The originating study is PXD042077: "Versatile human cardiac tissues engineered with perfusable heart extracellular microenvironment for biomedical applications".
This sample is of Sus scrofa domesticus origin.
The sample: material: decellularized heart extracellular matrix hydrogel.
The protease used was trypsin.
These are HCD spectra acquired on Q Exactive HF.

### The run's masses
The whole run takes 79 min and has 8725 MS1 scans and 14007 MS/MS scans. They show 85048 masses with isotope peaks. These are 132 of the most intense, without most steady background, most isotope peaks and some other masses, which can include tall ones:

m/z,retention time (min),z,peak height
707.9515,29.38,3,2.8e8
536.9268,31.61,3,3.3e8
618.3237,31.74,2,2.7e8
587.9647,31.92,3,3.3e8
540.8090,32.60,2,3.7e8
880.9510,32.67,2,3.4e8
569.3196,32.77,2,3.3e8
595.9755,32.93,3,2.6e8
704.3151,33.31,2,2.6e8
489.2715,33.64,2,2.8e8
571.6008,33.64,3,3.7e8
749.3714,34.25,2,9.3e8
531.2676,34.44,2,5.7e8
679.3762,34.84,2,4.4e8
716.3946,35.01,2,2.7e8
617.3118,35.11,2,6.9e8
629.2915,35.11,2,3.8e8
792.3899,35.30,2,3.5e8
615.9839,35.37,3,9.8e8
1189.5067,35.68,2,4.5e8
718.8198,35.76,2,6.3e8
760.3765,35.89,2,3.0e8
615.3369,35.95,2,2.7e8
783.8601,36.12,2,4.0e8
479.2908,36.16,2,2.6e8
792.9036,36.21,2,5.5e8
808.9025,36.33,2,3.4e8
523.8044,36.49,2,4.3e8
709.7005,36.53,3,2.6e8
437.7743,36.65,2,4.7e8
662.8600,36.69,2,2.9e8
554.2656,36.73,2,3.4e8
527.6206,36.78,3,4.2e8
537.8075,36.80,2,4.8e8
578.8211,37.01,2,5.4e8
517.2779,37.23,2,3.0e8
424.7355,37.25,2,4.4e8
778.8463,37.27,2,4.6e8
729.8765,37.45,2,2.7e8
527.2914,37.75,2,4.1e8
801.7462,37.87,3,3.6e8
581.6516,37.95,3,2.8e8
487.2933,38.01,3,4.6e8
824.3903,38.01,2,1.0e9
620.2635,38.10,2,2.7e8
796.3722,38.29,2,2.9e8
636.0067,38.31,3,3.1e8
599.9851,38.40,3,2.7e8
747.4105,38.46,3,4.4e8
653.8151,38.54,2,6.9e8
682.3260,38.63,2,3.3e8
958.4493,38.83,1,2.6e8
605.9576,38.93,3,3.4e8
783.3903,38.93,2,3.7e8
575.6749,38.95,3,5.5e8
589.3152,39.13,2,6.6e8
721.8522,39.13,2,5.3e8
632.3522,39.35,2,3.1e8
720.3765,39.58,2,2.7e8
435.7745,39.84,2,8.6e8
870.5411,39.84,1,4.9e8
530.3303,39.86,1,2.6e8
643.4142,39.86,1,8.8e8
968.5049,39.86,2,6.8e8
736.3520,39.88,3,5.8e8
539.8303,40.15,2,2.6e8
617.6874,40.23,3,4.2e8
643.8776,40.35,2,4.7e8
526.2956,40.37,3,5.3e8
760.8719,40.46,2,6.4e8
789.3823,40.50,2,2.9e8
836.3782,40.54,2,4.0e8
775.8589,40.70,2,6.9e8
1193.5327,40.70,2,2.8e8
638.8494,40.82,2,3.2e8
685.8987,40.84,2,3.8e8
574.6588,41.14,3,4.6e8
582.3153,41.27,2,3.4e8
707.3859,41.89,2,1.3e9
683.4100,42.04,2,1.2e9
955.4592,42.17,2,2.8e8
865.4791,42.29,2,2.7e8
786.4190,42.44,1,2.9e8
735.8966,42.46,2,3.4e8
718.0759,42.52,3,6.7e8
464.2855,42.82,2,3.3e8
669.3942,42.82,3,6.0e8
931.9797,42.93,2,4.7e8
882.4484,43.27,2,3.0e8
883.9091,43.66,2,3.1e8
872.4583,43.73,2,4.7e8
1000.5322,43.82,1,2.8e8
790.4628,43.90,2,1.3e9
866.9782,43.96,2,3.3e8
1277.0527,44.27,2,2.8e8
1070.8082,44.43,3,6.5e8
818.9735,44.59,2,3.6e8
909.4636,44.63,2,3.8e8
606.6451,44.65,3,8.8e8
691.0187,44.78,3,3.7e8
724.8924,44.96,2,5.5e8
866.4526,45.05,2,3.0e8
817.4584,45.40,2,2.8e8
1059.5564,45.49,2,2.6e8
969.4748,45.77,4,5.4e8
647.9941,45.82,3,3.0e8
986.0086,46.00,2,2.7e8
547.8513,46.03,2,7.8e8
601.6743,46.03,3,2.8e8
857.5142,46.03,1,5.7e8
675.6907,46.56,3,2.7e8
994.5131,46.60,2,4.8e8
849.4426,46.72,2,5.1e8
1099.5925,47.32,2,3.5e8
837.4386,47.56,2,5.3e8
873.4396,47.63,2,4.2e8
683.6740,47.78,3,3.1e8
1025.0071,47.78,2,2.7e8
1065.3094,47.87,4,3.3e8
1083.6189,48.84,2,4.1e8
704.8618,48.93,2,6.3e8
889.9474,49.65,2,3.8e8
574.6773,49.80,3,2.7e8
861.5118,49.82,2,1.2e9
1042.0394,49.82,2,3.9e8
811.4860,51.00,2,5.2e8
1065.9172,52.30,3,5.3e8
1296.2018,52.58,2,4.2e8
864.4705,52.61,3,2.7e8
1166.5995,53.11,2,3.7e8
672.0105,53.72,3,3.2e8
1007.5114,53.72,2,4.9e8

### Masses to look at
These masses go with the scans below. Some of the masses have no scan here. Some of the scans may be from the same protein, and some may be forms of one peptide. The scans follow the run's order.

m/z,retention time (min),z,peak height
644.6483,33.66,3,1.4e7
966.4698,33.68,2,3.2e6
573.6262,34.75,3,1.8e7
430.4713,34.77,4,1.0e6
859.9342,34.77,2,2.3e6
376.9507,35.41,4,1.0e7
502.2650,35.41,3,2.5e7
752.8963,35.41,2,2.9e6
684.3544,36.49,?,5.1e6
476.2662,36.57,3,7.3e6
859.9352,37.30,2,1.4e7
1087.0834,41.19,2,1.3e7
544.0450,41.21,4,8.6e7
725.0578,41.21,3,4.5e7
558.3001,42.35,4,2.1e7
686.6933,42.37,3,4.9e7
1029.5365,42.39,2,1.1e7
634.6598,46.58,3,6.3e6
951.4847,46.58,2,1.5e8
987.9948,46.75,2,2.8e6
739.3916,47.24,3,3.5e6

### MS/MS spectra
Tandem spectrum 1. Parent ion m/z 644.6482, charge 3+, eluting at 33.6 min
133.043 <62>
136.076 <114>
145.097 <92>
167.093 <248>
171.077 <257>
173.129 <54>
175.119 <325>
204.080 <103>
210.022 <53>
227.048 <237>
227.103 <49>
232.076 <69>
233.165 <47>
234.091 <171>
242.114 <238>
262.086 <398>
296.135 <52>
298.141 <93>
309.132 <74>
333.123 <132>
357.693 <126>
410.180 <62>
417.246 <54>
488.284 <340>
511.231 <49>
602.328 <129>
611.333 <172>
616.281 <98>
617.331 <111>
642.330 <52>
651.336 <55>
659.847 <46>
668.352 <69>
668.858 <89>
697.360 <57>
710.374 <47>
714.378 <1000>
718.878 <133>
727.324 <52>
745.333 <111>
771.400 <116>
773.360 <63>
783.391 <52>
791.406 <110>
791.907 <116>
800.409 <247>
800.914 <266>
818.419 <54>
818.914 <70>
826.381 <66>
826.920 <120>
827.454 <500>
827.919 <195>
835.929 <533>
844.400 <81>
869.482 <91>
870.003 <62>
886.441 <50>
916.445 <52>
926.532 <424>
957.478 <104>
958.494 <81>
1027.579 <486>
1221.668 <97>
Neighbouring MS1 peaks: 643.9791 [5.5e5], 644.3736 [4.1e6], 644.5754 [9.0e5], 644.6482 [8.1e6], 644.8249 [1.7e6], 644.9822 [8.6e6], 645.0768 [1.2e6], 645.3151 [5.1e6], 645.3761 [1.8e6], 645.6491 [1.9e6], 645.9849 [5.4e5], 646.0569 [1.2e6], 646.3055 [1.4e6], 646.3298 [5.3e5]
ID: TC[Carbamidomethyl]AYTNH[Carbamidomethyl]TVLPEALER
Confidence in the match: 90%
Alternatives: none in contention
Marked peaks: 133.043 Imm-C(cam), 136.076 Imm-Y, 175.119 y1, 204.080 int(C[Carbamidomethyl]A-CO), 227.103 int(PE), 232.076 int(C[Carbamidomethyl]A), 234.091 a2, 262.086 b2, 296.135 int(H[Carbamidomethyl]T), 298.141 int(PEA), 309.132 int(NH[Carbamidomethyl]), 333.123 b3, 357.693 y6++, 410.180 int(TNH[Carbamidomethyl]), 417.246 y3, 488.284 y4, 602.328 y10-H2O++, 611.333 y10++, 617.331 y5, 659.847 y11-NH3++, 668.352 y11++, 668.858 y11++ isotope, 714.378 y6, 718.878 y12++, 791.406 y13-H2O++, 791.907 y13-H2O++ isotope, 800.409 y13++, 800.914 y13++ isotope, 826.920 y14-H2O++, 835.929 y14++, 926.532 y8, 1027.579 y9, 1221.668 y10

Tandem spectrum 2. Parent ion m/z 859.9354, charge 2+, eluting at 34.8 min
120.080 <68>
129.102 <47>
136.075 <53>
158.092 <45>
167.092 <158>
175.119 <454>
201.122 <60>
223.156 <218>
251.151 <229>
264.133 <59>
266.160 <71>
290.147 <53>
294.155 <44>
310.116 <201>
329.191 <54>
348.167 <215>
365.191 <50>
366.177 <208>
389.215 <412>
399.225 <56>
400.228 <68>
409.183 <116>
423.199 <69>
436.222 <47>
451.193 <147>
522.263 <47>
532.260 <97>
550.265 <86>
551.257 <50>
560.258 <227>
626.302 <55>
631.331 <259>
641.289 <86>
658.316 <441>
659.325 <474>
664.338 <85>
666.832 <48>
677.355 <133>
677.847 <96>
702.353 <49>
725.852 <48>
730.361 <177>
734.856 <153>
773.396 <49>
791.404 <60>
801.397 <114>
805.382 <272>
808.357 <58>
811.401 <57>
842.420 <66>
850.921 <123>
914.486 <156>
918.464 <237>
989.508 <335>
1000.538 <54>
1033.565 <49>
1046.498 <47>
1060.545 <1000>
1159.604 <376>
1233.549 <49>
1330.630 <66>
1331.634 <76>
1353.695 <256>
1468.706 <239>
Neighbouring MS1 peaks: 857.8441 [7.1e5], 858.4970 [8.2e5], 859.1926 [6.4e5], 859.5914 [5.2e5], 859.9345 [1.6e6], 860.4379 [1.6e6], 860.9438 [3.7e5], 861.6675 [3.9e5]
ID: HLDH[Carbamidomethyl]VAALFPGDVDR
Confidence in the match: 90%
Alternatives: none in contention
Marked peaks: 120.080 Imm-F, 158.092 y1-NH3, 175.119 y1, 223.156 a2, 251.151 b2, 266.160 int(H[Carbamidomethyl]V-CO), 290.147 y2, 294.155 int(H[Carbamidomethyl]V), 310.116 int(DH[Carbamidomethyl]), 348.167 b3-H2O, 365.191 int(H[Carbamidomethyl]VA), 366.177 b3, 389.215 y3, 409.183 int(DH[Carbamidomethyl]V), 423.199 int(LDH[Carbamidomethyl]), 522.263 y10-NH3++, 532.260 a4, 560.258 b4, 631.331 a5, 641.289 y6-NH3, 658.316 y6, 659.325 b5, 677.355 y12++, 725.852 y13-H2O++, 730.361 b6, 734.856 y13++, 791.404 y14++, 801.397 b7, 805.382 y7, 850.921 precursor-H2O++, 914.486 b8, 918.464 y8, 989.508 y9, 1060.545 y10, 1159.604 y11, 1353.695 y12, 1468.706 y13

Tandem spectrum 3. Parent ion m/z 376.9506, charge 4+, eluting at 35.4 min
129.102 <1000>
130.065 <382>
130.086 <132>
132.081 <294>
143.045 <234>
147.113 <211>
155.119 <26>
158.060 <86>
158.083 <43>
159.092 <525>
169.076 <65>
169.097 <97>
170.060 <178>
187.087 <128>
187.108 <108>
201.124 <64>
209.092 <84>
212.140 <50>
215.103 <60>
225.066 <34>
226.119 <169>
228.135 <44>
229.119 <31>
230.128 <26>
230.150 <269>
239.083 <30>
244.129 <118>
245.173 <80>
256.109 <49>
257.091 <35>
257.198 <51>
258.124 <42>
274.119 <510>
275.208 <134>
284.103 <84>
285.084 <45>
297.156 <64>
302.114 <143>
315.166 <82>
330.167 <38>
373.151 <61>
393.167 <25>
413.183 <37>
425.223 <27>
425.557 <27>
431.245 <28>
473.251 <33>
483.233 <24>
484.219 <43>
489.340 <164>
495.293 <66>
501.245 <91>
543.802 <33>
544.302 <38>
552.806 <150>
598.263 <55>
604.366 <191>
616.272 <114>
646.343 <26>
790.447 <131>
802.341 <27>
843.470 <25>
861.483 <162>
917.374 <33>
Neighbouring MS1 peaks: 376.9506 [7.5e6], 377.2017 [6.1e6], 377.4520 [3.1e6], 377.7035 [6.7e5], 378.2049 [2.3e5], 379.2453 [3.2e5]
ID: VDWDKAWDITKK
Confidence in the match: 99%
Alternatives: none in contention
Marked peaks: 129.102 y1-H2O, 130.086 y1-NH3, 147.113 y1, 159.092 Imm-W, 187.108 a2, 215.103 b2, 245.173 y4++, 257.198 y2-H2O, 275.208 y2, 315.166 int(DKA), 330.167 int(DIT), 373.151 int(AWD), 431.245 y7++, 489.340 y4, 495.293 y8++, 501.245 int(WDKA), 543.802 y9-H2O++, 544.302 y9-H2O++ isotope, 552.806 y9++, 604.366 y5, 790.447 y6, 843.470 y7-H2O, 861.483 y7

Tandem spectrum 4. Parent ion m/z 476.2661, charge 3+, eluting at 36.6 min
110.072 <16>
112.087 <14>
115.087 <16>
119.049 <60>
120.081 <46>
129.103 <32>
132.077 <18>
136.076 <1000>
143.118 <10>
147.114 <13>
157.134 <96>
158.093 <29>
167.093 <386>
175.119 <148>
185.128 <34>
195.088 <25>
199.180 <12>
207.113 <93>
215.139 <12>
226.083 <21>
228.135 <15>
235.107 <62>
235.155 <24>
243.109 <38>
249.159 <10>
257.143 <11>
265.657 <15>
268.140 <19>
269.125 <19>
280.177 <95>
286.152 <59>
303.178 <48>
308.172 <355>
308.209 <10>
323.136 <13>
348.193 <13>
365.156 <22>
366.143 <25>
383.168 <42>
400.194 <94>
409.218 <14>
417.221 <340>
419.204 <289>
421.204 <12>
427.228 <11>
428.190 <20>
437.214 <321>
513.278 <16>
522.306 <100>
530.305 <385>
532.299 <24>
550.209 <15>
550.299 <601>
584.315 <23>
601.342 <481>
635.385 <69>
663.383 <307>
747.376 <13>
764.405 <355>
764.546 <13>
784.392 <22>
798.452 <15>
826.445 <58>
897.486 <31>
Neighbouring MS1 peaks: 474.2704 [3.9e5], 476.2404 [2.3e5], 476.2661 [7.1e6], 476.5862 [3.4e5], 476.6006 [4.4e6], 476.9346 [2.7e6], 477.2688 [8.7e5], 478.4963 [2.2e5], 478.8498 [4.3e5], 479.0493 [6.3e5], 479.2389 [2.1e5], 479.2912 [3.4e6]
ID: H[Carbamidomethyl]LEIIYAINQR
Confidence in the match: 45%
Alternatives: [Carbamidomethyl]-HLEIIYAINQR, probability 40%
Localization is not certain.
Marked peaks (top candidate): 110.072 Imm-H, 112.087 Imm-R-NH3, 136.076 Imm-Y, 157.134 int(AI-CO), 158.093 y1-NH3, 167.093 a1, 175.119 y1, 185.128 int(AI), 207.113 int(YA-CO), 228.135 int(IN), 235.107 int(YA), 243.109 int(NQ), 257.143 y4-NH3++, 265.657 y4++, 280.177 a2, 286.152 y2-NH3, 303.178 y2, 308.172 b2, 348.193 int(IYA), 400.194 y3-NH3, 409.218 a3, 417.221 y3, 419.204 b3-H2O, 427.228 int(AINQ), 437.214 b3, 513.278 y4-NH3, 522.306 a4, 530.305 y4, 550.299 b4, 584.315 y5-NH3, 601.342 y5, 635.385 a5, 663.383 b5, 747.376 y6-NH3, 764.405 y6, 798.452 a6, 826.445 b6, 897.486 b7

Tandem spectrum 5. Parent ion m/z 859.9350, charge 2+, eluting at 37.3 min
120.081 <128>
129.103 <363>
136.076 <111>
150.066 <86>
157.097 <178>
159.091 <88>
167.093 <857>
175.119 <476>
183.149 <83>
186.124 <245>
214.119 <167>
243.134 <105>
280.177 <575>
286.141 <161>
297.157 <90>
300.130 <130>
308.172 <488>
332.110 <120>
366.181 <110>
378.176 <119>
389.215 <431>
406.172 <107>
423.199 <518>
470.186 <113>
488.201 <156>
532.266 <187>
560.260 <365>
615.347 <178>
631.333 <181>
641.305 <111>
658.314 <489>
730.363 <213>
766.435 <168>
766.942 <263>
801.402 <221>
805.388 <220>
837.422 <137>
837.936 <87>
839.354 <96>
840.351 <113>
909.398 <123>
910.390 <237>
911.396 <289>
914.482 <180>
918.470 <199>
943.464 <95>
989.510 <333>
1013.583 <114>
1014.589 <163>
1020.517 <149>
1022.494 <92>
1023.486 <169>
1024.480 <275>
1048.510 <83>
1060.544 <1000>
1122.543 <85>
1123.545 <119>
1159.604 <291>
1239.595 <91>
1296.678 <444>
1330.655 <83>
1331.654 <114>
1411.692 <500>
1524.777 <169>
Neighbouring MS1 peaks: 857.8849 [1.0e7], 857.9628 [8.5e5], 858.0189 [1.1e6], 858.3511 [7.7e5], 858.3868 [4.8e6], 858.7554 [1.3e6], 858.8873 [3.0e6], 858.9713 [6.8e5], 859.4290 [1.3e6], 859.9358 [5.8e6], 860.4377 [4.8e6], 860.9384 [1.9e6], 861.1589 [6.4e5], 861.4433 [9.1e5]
The same precursor as scan 2, but 3 min later. A modification may sit on another residue here, which would move the fragments between the two sites. Shared peaks include scan 2's y1, y3, y6, y7, y8, y9, y10 and y11.
ID: [Carbamidomethyl]-HLDHVAALFPGDVDR
Confidence in the match: 75%
Alternatives: H[Carbamidomethyl]LDHVAALFPGDVDR, probability 15%
Localization is not certain.
Marked peaks (top candidate): 120.081 Imm-F, 167.093 a1, 175.119 y1, 280.177 a2, 308.172 b2, 389.215 y3, 423.199 b3, 532.266 a4, 560.260 b4, 658.314 y6, 730.363 b6, 801.402 b7, 805.388 y7, 914.482 b8, 918.470 y8, 989.510 y9, 1060.544 y10, 1159.604 y11, 1296.678 y12, 1330.655 b12, 1331.654 b12 isotope, 1411.692 y13, 1524.777 y14

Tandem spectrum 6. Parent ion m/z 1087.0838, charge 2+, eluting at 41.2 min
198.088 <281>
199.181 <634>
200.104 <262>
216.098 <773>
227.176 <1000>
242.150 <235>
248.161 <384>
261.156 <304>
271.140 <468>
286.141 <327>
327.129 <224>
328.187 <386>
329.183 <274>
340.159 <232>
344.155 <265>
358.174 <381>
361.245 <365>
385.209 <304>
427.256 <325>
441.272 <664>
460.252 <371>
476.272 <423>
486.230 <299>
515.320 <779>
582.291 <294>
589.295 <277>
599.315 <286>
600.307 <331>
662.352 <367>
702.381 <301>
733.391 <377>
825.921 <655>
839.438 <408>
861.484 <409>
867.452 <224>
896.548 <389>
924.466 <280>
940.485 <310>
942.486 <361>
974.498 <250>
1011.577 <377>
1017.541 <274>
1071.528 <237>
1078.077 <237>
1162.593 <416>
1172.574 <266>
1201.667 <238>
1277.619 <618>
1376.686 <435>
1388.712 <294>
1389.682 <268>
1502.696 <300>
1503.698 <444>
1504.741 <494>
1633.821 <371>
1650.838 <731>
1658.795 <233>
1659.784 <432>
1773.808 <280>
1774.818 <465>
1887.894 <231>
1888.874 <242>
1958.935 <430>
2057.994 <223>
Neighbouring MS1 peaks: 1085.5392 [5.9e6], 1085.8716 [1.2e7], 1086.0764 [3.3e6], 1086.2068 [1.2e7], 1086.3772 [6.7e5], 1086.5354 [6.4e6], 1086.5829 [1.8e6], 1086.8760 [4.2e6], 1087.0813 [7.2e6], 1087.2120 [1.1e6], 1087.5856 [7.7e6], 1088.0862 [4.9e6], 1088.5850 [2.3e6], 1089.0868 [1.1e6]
ID: ILVDVEKVDWDKAWDITK
Confidence in the match: 99%
Alternatives: none in contention
Marked peaks: 199.181 a2, 227.176 b2, 248.161 y2, 328.187 int(LVD), 361.245 y3, 427.256 int(LVDV), 441.272 b4, 476.272 y4, 662.352 y5, 733.391 y6, 861.484 y7, 896.548 b8, 924.466 y15++, 1011.577 b9, 1078.077 precursor-H2O++, 1162.593 y9, 1277.619 y10, 1376.686 y11, 1633.821 y13
Further peaks fit a co-eluting peptide: AAQSQLSQGDLVVAIDGVNTDTMTHLEAQNK (3+), giving 261.156 y2, 271.140 b3, 358.174 b4, 460.252 y4, 486.230 b5, 589.295 y5, 599.315 b6, 702.381 y6, 839.438 y7, 940.485 y8, 1071.528 y9, 1172.574 y10, 1502.696 y13, 1773.808 y16

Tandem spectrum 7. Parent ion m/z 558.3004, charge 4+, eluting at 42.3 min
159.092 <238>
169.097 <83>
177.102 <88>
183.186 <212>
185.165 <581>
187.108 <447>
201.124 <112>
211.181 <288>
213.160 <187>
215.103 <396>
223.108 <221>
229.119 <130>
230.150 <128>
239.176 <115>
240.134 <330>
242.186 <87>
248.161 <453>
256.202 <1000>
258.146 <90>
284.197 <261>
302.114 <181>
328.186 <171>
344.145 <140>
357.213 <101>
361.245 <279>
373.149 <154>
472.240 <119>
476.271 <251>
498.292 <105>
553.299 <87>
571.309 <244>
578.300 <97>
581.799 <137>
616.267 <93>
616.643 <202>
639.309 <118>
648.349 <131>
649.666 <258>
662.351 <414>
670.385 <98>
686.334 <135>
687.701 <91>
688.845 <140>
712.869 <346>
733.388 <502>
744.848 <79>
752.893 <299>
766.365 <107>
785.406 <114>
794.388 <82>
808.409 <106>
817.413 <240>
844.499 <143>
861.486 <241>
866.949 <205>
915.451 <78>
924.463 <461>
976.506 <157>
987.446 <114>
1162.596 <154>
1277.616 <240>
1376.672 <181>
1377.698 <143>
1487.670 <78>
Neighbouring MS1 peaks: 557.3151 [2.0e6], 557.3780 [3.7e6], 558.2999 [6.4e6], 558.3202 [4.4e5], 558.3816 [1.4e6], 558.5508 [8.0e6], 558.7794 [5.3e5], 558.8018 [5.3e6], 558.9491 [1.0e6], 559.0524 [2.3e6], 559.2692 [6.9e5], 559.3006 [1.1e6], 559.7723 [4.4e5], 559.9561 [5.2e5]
Compared with scan 6, this peptide measures about 57.02 Da heavier. Recurring here: scan 6's y3, y4, y5, y6, y7, y9, y10 and y15++. Moved by the same mass: scan 6's b2 to 284.197, b4 to 498.292.
ID: [Carbamidomethyl]-ILVDVEKVDWDKAWDITK
Confidence in the match: 55%
Alternatives: none in contention
Marked peaks: 159.092 Imm-W, 185.165 int(LV-CO), 187.108 int(VD-CO), 201.124 int(VE-CO), 213.160 int(LV), 215.103 int(VD), 229.119 int(VE), 230.150 y2-H2O, 240.134 int(EK-H2O), 248.161 y2, 256.202 a2, 258.146 int(EK), 284.197 b2, 302.114 int(DW), 328.186 int(LVD), 344.145 int(DVE), 357.213 int(VEK), 361.245 y3, 373.149 int(AWD), 472.240 int(DVEK), 476.271 y4, 498.292 b4, 578.300 y14+++, 581.799 y9++, 616.643 y15+++, 639.309 y10++, 649.666 y16+++, 662.351 y5, 688.845 y11++, 733.388 y6, 752.893 y12++, 808.409 y13-H2O++, 817.413 y13++, 861.486 y7, 866.949 y14++, 915.451 y15-H2O++, 924.463 y15++, 976.506 y8, 1162.596 y9, 1277.616 y10

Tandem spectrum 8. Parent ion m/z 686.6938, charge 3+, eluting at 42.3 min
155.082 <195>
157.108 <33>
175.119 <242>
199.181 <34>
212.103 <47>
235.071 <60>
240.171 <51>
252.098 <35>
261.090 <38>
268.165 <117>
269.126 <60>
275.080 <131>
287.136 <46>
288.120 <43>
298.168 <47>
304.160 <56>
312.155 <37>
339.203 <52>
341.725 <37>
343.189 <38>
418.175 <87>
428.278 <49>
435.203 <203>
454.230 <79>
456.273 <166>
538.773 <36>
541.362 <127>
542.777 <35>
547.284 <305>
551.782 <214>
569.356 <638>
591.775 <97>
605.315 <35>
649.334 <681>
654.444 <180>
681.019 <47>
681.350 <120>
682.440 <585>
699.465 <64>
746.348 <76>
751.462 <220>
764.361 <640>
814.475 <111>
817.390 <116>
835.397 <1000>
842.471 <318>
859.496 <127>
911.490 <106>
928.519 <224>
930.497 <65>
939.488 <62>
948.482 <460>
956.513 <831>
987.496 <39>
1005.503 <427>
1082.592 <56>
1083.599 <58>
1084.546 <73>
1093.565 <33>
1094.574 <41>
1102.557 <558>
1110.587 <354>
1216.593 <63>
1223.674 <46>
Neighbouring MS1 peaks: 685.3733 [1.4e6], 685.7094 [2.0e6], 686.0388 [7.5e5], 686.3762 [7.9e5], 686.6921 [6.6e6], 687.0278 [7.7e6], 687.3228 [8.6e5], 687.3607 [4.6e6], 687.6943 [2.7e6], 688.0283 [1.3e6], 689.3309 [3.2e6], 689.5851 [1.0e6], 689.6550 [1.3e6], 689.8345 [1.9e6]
ID: RWLLLC[Carbamidomethyl]NPGLADTIMER
Confidence in the match: 99%
Alternatives: none in contention
Marked peaks: 155.082 int(PG), 157.108 y1-H2O, 175.119 y1, 212.103 int(NP), 261.090 int(ME), 268.165 int(PGL), 269.126 int(NPG), 275.080 int(C[Carbamidomethyl]N), 287.136 y2-NH3, 288.120 int(ADT), 304.160 y2, 339.203 int(PGLA), 341.725 b5++, 343.189 b2, 418.175 y3-NH3, 428.278 a3, 435.203 y3, 454.230 int(PGLAD), 456.273 b3, 541.362 a4, 542.777 y10-H2O++, 547.284 b9-NH3++, 551.782 y10++, 569.356 b4, 649.334 y5, 654.444 a5, 681.019 precursor-NH3+++, 682.440 b5, 746.348 y6-H2O, 764.361 y6, 814.475 a6, 817.390 y7-H2O, 835.397 y7, 842.471 b6, 928.519 a7, 939.488 b7-NH3, 948.482 y8, 956.513 b7, 987.496 y9-H2O, 1005.503 y9, 1082.592 a9, 1083.599 a9 isotope, 1084.546 y10-H2O, 1093.565 b9-NH3, 1094.574 b9-NH3 isotope, 1102.557 y10, 1110.587 b9, 1216.593 y11, 1223.674 b10

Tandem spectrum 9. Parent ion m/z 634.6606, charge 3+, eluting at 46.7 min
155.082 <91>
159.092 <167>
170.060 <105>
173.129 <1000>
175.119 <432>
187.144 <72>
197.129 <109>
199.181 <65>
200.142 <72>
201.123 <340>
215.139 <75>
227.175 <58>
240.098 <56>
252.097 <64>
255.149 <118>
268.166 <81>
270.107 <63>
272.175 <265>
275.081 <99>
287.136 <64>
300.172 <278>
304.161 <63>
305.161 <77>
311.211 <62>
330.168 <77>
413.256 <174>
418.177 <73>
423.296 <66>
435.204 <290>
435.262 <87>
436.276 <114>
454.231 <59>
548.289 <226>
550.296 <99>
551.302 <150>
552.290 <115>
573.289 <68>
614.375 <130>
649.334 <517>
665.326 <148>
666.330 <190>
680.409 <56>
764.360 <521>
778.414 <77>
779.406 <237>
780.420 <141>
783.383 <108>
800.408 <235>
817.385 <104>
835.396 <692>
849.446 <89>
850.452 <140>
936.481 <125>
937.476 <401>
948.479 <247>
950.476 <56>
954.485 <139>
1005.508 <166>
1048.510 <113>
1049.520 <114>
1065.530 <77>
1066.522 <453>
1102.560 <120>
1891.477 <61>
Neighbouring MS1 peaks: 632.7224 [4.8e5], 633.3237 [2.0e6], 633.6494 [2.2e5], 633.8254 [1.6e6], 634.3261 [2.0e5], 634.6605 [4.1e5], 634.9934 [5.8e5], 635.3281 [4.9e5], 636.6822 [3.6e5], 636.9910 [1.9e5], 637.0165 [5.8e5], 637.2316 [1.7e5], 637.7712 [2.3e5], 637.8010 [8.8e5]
Compared with scan 8, the neutral mass is about 156.10 Da lighter. Shared peaks include that scan's y2, y3, y5, y6, y7, y8, y9 and y10. Shifted by that mass: that scan's b3 to 300.172 (b2 here), b4 to 413.256 (b3 here), b7 to 800.408 (b6 here), b9 to 954.485 (b8 here).
ID: WLLLC[Carbamidomethyl]NPGLADTIMER
Confidence in the match: 99%
Alternatives: none in contention
Marked peaks: 155.082 int(PG), 159.092 Imm-W, 175.119 y1, 187.144 int(TI-CO), 197.129 int(TI-H2O), 199.181 int(LL-CO), 215.139 int(TI), 227.175 int(LL), 268.166 int(PGL), 272.175 a2, 275.081 int(C[Carbamidomethyl]N), 287.136 y2-NH3, 300.172 b2, 304.161 y2, 330.168 int(DTI), 413.256 b3, 418.177 y3-NH3, 435.204 y3, 454.231 int(PGLAD), 548.289 y4, 649.334 y5, 764.360 y6, 783.383 b6-NH3, 800.408 b6, 817.385 y7-H2O, 835.396 y7, 849.446 y15-H2O++, 936.481 b8-H2O, 937.476 b8-NH3, 948.479 y8, 954.485 b8, 1005.508 y9, 1102.560 y10

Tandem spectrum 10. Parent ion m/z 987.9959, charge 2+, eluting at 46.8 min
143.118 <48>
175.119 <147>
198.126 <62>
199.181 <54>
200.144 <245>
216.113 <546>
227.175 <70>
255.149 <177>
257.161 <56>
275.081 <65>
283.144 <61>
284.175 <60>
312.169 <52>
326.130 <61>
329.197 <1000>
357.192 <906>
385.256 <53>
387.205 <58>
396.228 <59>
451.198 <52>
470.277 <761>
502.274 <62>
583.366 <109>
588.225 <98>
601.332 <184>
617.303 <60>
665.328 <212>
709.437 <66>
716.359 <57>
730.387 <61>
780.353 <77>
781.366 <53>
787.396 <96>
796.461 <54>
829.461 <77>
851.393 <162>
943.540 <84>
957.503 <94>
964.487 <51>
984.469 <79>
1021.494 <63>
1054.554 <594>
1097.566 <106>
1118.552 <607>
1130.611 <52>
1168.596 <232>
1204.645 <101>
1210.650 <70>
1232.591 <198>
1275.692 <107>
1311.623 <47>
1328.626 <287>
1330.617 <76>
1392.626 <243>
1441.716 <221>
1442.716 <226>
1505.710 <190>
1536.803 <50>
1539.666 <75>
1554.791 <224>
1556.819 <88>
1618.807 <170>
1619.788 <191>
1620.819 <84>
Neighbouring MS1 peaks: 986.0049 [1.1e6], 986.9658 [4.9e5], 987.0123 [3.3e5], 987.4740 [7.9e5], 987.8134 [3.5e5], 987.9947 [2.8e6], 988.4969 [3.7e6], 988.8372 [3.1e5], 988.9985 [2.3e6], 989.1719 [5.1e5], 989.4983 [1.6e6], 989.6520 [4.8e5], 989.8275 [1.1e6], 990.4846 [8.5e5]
ID: [Carbamidomethyl]-WLLLC[Carbamidomethyl]NPGLADTIM[Oxidation]ER
Confidence in the match: 75%
Alternatives: none in contention
Marked peaks: 175.119 y1, 199.181 int(LL-CO), 216.113 a1, 227.175 int(LL), 275.081 int(C[Carbamidomethyl]N), 329.197 a2, 357.192 b2, 387.205 int(LLC[Carbamidomethyl]), 451.198 y3, 470.277 b3, 583.366 b4, 601.332 y5-CH4SO, 665.328 y5, 716.359 y6-CH4SO, 780.353 y6, 787.396 y7-CH4SO, 851.393 y7, 957.503 y9-CH4SO, 1021.494 y9, 1054.554 y10-CH4SO, 1118.552 y10, 1168.596 y11-CH4SO, 1232.591 y11, 1328.626 y12-CH4SO, 1392.626 y12, 1441.716 y13-CH4SO, 1442.716 y13-CH4SO isotope, 1505.710 y13, 1554.791 y14-CH4SO, 1618.807 y14

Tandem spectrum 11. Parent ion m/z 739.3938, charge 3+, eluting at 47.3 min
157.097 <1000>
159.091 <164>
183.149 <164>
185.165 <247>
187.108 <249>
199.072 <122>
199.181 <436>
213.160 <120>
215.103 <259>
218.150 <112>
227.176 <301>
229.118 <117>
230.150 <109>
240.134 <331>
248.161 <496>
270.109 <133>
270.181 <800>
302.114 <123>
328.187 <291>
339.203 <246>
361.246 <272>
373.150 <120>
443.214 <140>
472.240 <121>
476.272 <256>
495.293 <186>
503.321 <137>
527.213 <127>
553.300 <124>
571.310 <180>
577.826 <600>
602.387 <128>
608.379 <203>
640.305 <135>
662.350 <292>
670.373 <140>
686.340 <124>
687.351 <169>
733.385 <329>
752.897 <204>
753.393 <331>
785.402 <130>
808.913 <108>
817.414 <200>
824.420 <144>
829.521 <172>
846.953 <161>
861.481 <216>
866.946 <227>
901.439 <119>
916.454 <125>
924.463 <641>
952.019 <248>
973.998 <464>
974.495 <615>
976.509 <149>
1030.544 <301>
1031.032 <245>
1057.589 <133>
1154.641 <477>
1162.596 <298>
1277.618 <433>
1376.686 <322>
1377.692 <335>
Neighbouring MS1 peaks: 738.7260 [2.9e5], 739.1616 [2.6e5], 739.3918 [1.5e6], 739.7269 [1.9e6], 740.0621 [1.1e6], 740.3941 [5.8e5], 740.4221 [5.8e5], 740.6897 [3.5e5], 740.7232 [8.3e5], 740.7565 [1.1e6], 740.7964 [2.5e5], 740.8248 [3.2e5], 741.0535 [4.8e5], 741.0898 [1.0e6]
Against scan 6, this peptide measures about 43.01 Da heavier. Recurring here: scan 6's y4, y5, y6, y7, y9, y10, y11 and y15++. Moved by the same mass: scan 6's b2 to 270.181.
ID: [Carbamyl]-ILVDVEKVDWDKAWDITK
Confidence in the match: 80%
Alternatives: none in contention
Marked peaks: 157.097 b1, 159.091 Imm-W, 185.165 int(LV-CO), 187.108 int(VD-CO), 213.160 int(LV), 215.103 int(VD), 229.118 int(VE), 230.150 y2-H2O, 248.161 y2, 270.181 b2, 302.114 int(DW), 328.187 int(LVD), 361.246 y3, 373.150 int(AWD), 443.214 int(VDVE), 472.240 int(DVEK), 476.272 y4, 662.350 y5, 733.385 y6, 752.897 y12++, 753.393 y12++ isotope, 808.913 y13-NH3++, 817.414 y13++, 861.481 y7, 866.946 y14++, 924.463 y15++, 973.998 y16++, 974.495 y16++ isotope, 976.509 y8, 1030.544 y17++, 1162.596 y9, 1277.618 y10, 1376.686 y11, 1377.692 y11 isotope

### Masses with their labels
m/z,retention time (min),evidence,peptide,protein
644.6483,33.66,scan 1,TC[Carbamidomethyl]AYTNH[Carbamidomethyl]TVLPEALER,"Alpha-1,4 glucan phosphorylase (A0A4X1V5I1)"
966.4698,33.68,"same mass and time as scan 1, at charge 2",TC[Carbamidomethyl]AYTNH[Carbamidomethyl]TVLPEALER,"Alpha-1,4 glucan phosphorylase (A0A4X1V5I1)"
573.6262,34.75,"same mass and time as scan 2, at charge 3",HLDH[Carbamidomethyl]VAALFPGDVDR,"Alpha-1,4 glucan phosphorylase (A0A4X1V5I1)"
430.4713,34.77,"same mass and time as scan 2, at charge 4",HLDH[Carbamidomethyl]VAALFPGDVDR,"Alpha-1,4 glucan phosphorylase (A0A4X1V5I1)"
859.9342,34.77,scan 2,HLDH[Carbamidomethyl]VAALFPGDVDR,"Alpha-1,4 glucan phosphorylase (A0A4X1V5I1)"
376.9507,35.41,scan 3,VDWDKAWDITKK,"Alpha-1,4 glucan phosphorylase (A0A4X1V5I1)"
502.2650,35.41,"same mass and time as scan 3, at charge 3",VDWDKAWDITKK,"Alpha-1,4 glucan phosphorylase (A0A4X1V5I1)"
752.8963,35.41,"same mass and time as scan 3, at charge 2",VDWDKAWDITKK,"Alpha-1,4 glucan phosphorylase (A0A4X1V5I1)"
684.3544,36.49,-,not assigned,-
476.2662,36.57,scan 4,H[Carbamidomethyl]LEIIYAINQR (site uncertain),"Alpha-1,4 glucan phosphorylase (A0A4X1V5I1)"
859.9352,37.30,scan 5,[Carbamidomethyl]-HLDHVAALFPGDVDR (site uncertain),"Alpha-1,4 glucan phosphorylase (A0A4X1V5I1)"
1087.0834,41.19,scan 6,ILVDVEKVDWDKAWDITK,"Alpha-1,4 glucan phosphorylase (A0A4X1V5I1)"
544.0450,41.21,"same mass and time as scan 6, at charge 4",ILVDVEKVDWDKAWDITK,"Alpha-1,4 glucan phosphorylase (A0A4X1V5I1)"
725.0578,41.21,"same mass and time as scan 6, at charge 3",ILVDVEKVDWDKAWDITK,"Alpha-1,4 glucan phosphorylase (A0A4X1V5I1)"
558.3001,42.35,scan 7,[Carbamidomethyl]-ILVDVEKVDWDKAWDITK (uncertain),"Alpha-1,4 glucan phosphorylase (A0A4X1V5I1), if the peptide is right"
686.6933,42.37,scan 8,RWLLLC[Carbamidomethyl]NPGLADTIMER,"Alpha-1,4 glucan phosphorylase (A0A4X1V5I1)"
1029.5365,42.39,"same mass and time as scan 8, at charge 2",RWLLLC[Carbamidomethyl]NPGLADTIMER,"Alpha-1,4 glucan phosphorylase (A0A4X1V5I1)"
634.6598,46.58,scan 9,WLLLC[Carbamidomethyl]NPGLADTIMER,"Alpha-1,4 glucan phosphorylase (A0A4X1V5I1)"
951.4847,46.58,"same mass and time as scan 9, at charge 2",WLLLC[Carbamidomethyl]NPGLADTIMER,"Alpha-1,4 glucan phosphorylase (A0A4X1V5I1)"
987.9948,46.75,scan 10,[Carbamidomethyl]-WLLLC[Carbamidomethyl]NPGLADTIM[Oxidation]ER (uncertain),"Alpha-1,4 glucan phosphorylase (A0A4X1V5I1), if the peptide is right"
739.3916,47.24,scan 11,[Carbamyl]-ILVDVEKVDWDKAWDITK (uncertain),"Alpha-1,4 glucan phosphorylase (A0A4X1V5I1), if the peptide is right"

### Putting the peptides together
- Scans 1, 2, 3, 4, 5, 6, 8 and 9: 7 peptides of Alpha-1,4 glucan phosphorylase (A0A4X1V5I1). These scans cover residues 353-387, 400-425 and 491-507 of its 843 residues. Scans 7, 10 and 11 may belong here too.